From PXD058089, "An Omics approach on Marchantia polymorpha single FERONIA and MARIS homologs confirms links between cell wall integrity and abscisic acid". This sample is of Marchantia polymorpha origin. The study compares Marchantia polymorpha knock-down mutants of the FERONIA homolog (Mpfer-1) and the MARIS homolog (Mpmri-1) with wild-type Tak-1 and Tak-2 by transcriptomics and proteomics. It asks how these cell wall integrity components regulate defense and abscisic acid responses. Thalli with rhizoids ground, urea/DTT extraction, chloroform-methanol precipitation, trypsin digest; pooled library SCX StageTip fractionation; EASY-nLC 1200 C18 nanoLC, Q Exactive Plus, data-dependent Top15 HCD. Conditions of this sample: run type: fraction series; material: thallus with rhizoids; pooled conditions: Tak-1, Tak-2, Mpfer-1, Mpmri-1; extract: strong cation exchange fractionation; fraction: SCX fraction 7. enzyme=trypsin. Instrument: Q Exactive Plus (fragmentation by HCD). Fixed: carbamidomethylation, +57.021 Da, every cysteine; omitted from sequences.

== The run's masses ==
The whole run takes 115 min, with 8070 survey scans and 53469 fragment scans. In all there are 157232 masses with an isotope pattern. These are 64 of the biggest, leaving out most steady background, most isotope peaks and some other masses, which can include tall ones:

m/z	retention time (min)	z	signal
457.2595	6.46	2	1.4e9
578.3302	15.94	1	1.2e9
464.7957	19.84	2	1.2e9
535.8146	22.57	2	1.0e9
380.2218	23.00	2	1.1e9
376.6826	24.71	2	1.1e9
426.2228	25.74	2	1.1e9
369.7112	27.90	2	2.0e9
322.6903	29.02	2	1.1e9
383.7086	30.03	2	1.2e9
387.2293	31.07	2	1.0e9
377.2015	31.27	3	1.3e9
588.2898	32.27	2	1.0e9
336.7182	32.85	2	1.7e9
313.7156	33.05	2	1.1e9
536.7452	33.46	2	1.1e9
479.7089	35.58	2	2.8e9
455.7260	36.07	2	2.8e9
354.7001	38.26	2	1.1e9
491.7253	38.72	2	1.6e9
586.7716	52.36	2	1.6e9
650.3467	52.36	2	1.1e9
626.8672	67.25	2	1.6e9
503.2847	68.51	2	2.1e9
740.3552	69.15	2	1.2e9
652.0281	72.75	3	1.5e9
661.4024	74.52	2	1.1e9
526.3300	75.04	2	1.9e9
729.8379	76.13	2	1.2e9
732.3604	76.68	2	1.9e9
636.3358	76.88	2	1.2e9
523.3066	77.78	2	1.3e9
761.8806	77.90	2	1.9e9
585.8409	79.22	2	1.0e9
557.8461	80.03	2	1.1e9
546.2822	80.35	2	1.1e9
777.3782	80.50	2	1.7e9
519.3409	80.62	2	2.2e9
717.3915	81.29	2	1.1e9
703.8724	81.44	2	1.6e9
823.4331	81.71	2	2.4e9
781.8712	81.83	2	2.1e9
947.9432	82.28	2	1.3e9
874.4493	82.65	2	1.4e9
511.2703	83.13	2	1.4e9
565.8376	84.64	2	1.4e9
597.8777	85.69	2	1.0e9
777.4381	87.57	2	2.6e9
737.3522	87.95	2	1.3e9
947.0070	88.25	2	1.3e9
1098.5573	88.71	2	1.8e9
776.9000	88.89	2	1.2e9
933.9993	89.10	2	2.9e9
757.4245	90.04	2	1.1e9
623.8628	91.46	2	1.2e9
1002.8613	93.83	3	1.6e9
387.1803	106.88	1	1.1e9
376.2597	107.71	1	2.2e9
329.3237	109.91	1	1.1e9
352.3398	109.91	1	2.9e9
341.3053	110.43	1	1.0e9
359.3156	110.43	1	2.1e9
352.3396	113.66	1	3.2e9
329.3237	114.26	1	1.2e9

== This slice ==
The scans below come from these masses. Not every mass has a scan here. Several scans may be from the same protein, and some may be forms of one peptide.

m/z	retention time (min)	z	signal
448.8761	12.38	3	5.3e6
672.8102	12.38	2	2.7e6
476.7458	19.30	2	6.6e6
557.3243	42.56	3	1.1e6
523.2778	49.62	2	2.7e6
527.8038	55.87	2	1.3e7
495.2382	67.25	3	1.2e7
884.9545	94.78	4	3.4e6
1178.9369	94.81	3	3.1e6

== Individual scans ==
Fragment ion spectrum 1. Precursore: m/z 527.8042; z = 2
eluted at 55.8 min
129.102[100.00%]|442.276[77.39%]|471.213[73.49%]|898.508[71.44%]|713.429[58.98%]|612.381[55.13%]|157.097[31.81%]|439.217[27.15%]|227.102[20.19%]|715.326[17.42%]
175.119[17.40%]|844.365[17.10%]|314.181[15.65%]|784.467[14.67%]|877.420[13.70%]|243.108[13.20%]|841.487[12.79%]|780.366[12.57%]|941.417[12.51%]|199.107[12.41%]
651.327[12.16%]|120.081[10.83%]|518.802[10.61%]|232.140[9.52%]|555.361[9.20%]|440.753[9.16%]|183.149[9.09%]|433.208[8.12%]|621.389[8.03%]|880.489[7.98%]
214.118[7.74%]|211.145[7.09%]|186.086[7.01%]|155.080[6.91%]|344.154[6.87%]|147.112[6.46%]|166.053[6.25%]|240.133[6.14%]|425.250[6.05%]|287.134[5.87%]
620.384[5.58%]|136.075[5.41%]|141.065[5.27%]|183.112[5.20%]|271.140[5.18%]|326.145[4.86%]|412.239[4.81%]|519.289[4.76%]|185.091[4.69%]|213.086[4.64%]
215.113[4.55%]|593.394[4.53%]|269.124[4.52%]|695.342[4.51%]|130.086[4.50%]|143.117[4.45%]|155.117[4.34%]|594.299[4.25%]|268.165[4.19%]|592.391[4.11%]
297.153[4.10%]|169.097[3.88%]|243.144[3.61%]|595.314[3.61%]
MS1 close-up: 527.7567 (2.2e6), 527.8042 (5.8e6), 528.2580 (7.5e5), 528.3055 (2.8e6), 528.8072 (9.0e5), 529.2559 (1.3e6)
Fragment annotation:
129.102,a2
157.097,b2
175.119,y1
183.149,int LP-28
186.086,int GGA
211.145,int LP
214.118,b3
215.113,y2-17
232.140,y2
243.144,a4
268.165,int GLP
271.140,b4
287.134,int GGAT
412.239,y9-18^2+
425.250,y4-17
440.753,y10-18^2+
442.276,y4
518.802,precursor-18^2+
519.289,precursor-17^2+
555.361,y5
595.314,b8-18
612.381,y6
713.429,y7
784.467,y8
841.487,y9
880.489,b11
898.508,y10
Candidate sequences:
* GVGGATGLPIGR, probability 99%
Protein: HECT-type E3 ubiquitin transferase (Mp_4g21620, A0AAF6BCC7)

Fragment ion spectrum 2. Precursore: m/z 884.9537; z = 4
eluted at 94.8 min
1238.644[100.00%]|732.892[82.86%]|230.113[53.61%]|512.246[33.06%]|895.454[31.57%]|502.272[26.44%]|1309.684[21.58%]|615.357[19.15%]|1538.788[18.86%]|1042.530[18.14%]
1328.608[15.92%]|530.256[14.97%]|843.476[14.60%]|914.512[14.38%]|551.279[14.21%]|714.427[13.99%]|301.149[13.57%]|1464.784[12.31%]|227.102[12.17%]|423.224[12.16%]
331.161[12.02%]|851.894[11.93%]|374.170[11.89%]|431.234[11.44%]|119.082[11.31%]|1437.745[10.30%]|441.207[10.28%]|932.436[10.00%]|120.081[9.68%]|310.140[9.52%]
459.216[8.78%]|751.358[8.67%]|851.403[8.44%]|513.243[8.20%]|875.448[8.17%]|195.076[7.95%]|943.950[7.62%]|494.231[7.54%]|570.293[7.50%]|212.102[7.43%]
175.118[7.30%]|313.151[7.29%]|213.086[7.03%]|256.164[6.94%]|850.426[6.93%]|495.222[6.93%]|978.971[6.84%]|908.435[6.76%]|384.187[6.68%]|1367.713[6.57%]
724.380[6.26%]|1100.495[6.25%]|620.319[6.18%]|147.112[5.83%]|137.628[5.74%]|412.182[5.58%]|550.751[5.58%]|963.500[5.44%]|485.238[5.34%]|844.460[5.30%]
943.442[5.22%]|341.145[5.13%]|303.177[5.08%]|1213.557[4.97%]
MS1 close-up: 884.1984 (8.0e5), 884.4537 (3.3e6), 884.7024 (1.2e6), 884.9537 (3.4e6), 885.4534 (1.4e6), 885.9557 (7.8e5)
Fragment annotation:
120.081,immonium F
175.118,y1
256.164,int LAA
303.177,y2
310.140,int PPD
374.170,int PEF
423.224,int LPPD
431.234,y3
485.238,y4-17
494.231,b5
502.272,y4
550.751,b11^2+
551.279,int PPDIQ
615.357,y5
714.427,y6
724.380,y13-17^2+
732.892,y13^2+
843.476,y7
851.403,b16^2+
914.512,y8
943.442,b18^2+
943.950,b18^2+ isotope
978.971,b19^2+
1100.495,b11
1328.608,b13
1367.713,y12
1464.784,y13
Candidate sequences:
* ATSHPPPPAEDIDPEFLAALPPDIQAEVLAQQR picked at isotope +3, probability 99%
Protein: HECT-type E3 ubiquitin transferase (Mp_4g21620, A0AAF6BCC7)

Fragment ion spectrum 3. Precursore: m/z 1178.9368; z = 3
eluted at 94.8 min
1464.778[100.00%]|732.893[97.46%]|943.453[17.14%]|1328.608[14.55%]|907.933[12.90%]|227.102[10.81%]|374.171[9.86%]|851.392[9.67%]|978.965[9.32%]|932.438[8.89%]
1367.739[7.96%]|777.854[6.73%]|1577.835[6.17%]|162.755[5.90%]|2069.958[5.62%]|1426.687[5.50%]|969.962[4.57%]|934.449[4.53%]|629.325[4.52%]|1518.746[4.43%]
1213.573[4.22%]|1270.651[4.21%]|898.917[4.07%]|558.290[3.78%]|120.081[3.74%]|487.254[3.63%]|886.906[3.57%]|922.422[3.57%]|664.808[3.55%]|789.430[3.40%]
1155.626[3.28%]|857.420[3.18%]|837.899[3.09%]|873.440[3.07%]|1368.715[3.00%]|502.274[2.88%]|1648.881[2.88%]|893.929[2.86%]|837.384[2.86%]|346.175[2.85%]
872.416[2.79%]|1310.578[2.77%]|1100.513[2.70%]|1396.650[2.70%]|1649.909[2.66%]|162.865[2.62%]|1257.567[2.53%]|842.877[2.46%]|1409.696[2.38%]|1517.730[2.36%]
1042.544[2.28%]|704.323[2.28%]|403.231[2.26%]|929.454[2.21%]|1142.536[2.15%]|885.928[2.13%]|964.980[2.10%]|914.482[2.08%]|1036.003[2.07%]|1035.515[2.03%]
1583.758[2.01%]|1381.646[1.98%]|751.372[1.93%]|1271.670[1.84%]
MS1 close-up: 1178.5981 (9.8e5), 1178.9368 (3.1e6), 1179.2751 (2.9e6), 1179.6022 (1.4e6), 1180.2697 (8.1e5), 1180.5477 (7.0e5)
Fragment annotation:
120.081,immonium F
227.102,int PE
374.171,int PEF
403.231,int FLAA
487.254,int PEFL
502.274,y4
558.290,int PEFLA
629.325,int PEFLAA
664.808,b13^2+
704.323,b14-18^2+
732.893,y13^2+
777.854,b15^2+
789.430,y14^2+
851.392,b16^2+
898.917,b17-18^2+
907.933,b17^2+
934.449,b18-18^2+
943.453,b18^2+
969.962,b19-18^2+
978.965,b19^2+
1035.515,b20^2+
1042.544,y9
1100.513,b11
1155.626,y10
1213.573,b12
1270.651,y11
1310.578,b13-18
1328.608,b13
1367.739,y12
1464.778,y13
1577.835,y14
1648.881,y15
Candidate sequences:
* ATSHPPPPAEDIDPEFLAALPPDIQAEVLAQQR picked at isotope +1, probability 90%
Protein: HECT-type E3 ubiquitin transferase (Mp_4g21620, A0AAF6BCC7)

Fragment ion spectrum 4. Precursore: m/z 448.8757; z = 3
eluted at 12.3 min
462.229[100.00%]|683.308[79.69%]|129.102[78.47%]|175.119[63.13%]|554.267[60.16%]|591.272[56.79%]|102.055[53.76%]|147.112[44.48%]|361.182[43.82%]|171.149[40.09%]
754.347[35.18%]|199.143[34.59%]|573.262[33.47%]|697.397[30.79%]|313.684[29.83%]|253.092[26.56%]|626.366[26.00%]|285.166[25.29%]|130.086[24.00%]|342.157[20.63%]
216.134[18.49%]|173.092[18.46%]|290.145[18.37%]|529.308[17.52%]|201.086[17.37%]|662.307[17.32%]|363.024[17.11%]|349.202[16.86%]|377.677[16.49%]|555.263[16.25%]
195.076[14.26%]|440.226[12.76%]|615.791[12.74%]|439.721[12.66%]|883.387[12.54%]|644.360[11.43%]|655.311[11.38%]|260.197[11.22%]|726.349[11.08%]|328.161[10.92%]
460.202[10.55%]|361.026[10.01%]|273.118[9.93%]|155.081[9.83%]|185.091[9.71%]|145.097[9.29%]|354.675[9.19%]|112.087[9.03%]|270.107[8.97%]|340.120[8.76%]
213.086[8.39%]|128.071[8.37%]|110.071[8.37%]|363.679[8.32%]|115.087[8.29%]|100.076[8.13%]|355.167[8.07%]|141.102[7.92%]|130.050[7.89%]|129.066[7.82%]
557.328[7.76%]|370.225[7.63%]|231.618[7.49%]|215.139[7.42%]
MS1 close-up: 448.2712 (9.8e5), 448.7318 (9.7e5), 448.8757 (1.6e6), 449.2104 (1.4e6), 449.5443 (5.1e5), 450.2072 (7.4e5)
Fragment annotation:
102.055,immonium E
112.087,immonium R-17
129.066,b2
145.097,int TA-28
155.081,int PG
173.092,int TA
175.119,y1
201.086,int EA
231.618,y4^2+
270.107,int PGD
273.118,y2-17
285.166,b3
290.145,y2
342.157,b7^2+
361.182,y3
377.677,b8^2+
462.229,y4
554.267,b6
573.262,y5-18
591.272,y5
655.311,a7
662.307,y6
683.308,b7
726.349,a8
754.347,b8
883.387,b9
Candidate sequences:
* AGRPGDEAETADR, probability 99%
Protein: HECT-type E3 ubiquitin transferase (Mp_4g21620, A0AAF6BCC7)

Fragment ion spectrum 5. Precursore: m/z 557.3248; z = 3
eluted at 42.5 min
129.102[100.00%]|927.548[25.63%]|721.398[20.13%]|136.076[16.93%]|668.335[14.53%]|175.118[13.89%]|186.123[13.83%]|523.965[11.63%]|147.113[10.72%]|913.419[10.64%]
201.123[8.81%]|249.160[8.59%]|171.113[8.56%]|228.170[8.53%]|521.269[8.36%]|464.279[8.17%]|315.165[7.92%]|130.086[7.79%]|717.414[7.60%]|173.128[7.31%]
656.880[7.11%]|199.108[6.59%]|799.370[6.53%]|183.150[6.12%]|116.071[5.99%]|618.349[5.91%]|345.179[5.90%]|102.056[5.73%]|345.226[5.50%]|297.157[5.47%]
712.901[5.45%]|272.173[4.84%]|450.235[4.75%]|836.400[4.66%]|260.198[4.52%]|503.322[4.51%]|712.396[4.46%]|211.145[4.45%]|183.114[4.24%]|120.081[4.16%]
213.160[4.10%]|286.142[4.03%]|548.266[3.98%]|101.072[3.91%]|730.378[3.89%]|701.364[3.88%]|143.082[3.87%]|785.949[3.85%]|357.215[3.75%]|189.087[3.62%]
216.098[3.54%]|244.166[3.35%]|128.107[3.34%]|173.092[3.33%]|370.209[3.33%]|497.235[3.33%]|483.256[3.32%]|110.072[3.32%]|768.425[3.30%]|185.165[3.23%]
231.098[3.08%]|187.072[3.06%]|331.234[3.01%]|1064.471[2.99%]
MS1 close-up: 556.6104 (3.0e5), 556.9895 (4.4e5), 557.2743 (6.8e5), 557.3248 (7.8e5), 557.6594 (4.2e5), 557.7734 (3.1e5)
Fragment annotation:
102.056,immonium E
129.102,y1-18
130.086,y1-17
147.113,y1
211.145,b2-17
228.170,b2
260.198,y2
297.157,int EGK-18
315.165,int EGK
331.234,y3
357.215,b3
464.279,y9^2+
503.322,y5
523.965,y15^3+
618.349,y6
656.880,y13^2+
712.396,y14-18^2+
712.901,y14-18^2+ isotope
717.414,y7
721.398,y14^2+
927.548,y9
Candidate sequences:
* VKEAEGKPLVDTAALK picked at isotope +1, probability 99%
Protein: HECT-type E3 ubiquitin transferase (Mp_4g21620, A0AAF6BCC7)

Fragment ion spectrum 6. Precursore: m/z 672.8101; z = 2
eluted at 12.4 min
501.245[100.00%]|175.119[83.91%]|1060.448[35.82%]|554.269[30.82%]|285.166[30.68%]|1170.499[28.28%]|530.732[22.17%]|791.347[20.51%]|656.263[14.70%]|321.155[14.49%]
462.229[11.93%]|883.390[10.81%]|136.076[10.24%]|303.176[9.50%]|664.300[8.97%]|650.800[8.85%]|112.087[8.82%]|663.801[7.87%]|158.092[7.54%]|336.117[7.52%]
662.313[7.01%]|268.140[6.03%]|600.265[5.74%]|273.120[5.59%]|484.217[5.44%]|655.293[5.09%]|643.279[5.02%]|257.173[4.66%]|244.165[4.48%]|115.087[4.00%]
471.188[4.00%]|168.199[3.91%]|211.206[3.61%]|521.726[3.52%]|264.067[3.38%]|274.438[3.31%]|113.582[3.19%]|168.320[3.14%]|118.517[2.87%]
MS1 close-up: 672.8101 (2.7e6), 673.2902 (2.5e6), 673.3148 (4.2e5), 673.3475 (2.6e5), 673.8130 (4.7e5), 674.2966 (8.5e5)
The same neutral mass as scan 4, in a different charge state and at about the same time. Shared peaks include that scan's b3, b6, b9, y1, y4 and y6.
Fragment annotation:
112.087,immonium R-17
158.092,y1-17
175.119,y1
257.173,a3
268.140,b3-17
273.120,y2-17
285.166,b3
462.229,y4
521.726,y10-18^2+
530.732,y10^2+
554.269,b6
600.265,y11-17^2+
662.313,y6
663.801,precursor-18^2+
664.300,precursor-17^2+
791.347,y7
883.390,b9
1060.448,y10
1170.499,b12
Candidate sequences:
* AGRPGDEAETADR, probability 90%
Protein: HECT-type E3 ubiquitin transferase (Mp_4g21620, A0AAF6BCC7)

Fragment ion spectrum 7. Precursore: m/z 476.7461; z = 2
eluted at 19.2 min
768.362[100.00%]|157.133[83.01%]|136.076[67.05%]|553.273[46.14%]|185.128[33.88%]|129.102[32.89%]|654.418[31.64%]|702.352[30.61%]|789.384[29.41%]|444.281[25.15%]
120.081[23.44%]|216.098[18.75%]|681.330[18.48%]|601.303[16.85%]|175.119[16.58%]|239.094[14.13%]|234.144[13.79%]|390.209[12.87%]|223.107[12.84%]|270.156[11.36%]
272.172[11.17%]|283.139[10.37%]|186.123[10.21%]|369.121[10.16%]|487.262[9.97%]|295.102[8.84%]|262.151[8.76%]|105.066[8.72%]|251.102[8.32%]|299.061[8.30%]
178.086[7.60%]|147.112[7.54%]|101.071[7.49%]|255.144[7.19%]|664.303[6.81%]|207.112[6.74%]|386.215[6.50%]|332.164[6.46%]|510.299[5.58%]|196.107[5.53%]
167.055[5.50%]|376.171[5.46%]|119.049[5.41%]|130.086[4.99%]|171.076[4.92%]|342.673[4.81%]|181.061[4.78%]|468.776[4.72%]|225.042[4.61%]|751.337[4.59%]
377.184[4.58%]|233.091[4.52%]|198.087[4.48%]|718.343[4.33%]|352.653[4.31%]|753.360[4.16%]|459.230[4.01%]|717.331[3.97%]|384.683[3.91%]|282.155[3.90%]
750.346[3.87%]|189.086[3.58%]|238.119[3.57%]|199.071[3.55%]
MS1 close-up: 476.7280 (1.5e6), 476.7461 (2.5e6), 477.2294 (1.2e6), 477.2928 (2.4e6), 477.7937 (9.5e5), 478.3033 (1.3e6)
Fragment annotation:
101.071,immonium Q
136.076,immonium Y
157.133,a2
175.119,y1
185.128,b2
198.087,int SQ-18
216.098,int SQ
262.151,y2
332.164,y5-18^2+
376.171,y6-17^2+
384.683,y6^2+
390.209,y3
553.273,y4
664.303,y5-17
681.330,y5
750.346,y6-18
751.337,y6-17
768.362,y6
Candidate sequences:
* ALSQYQSR, probability 99%
Protein: HECT-type E3 ubiquitin transferase (Mp_4g21620, A0AAF6BCC7)

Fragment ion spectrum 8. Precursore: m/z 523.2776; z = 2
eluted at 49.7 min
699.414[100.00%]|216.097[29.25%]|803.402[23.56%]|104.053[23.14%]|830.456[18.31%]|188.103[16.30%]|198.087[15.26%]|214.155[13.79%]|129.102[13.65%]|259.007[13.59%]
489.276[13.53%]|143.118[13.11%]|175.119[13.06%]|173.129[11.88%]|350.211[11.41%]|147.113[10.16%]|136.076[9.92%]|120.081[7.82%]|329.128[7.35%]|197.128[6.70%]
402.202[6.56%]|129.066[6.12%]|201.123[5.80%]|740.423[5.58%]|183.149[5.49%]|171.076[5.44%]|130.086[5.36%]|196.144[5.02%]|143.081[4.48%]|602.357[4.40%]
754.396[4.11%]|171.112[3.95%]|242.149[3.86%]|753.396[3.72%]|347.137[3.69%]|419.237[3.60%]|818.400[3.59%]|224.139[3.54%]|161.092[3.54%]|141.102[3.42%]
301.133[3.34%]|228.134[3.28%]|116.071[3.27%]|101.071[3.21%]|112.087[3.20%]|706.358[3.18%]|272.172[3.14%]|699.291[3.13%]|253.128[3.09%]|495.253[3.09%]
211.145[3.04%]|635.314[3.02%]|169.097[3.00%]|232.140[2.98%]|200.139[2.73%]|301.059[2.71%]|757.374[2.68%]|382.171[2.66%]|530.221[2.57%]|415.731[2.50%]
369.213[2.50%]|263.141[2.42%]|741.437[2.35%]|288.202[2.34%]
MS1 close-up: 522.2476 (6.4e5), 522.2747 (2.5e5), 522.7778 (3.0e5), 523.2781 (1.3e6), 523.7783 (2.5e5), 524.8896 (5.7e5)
Fragment annotation:
104.053,immonium M
112.087,immonium R-17
143.118,int AV-28
171.112,int AV
173.129,int LS-28
175.119,y1
183.149,int PL-28
188.103,a2
198.087,b2-18
201.123,int LS
211.145,int PL
216.097,b2
228.134,int AVG
232.140,y2
329.128,b3-18
347.137,b3
350.211,y7^2+
369.213,int PLSA
415.731,y8^2+
489.276,y5
602.357,y6
699.414,y7
830.456,y8
Candidate sequences:
* NTMPLSAVGR, probability 99%
Protein: HECT-type E3 ubiquitin transferase (Mp_4g21620, A0AAF6BCC7)

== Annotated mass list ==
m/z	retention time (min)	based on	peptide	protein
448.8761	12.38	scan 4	AGRPGDEAETADR	HECT-type E3 ubiquitin transferase (A0AAF6BCC7)
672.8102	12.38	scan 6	AGRPGDEAETADR	HECT-type E3 ubiquitin transferase (A0AAF6BCC7)
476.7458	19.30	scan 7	ALSQYQSR	HECT-type E3 ubiquitin transferase (A0AAF6BCC7)
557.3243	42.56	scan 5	VKEAEGKPLVDTAALK picked at isotope +1	HECT-type E3 ubiquitin transferase (A0AAF6BCC7)
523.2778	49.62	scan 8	NTMPLSAVGR	HECT-type E3 ubiquitin transferase (A0AAF6BCC7)
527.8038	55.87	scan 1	GVGGATGLPIGR	HECT-type E3 ubiquitin transferase (A0AAF6BCC7)
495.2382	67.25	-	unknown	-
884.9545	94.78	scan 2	ATSHPPPPAEDIDPEFLAALPPDIQAEVLAQQR picked at isotope +3	HECT-type E3 ubiquitin transferase (A0AAF6BCC7)
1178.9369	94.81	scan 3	ATSHPPPPAEDIDPEFLAALPPDIQAEVLAQQR picked at isotope +1	HECT-type E3 ubiquitin transferase (A0AAF6BCC7)

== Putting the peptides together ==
- Scans 1, 2, 3, 4, 5, 6, 7 and 8: 6 peptides of HECT-type E3 ubiquitin transferase (Mp_4g21620, A0AAF6BCC7). These scans cover residues 2733-2745, 2813-2845, 2906-2913, 2942-2953 and 2956-2981 of its 3945 residues.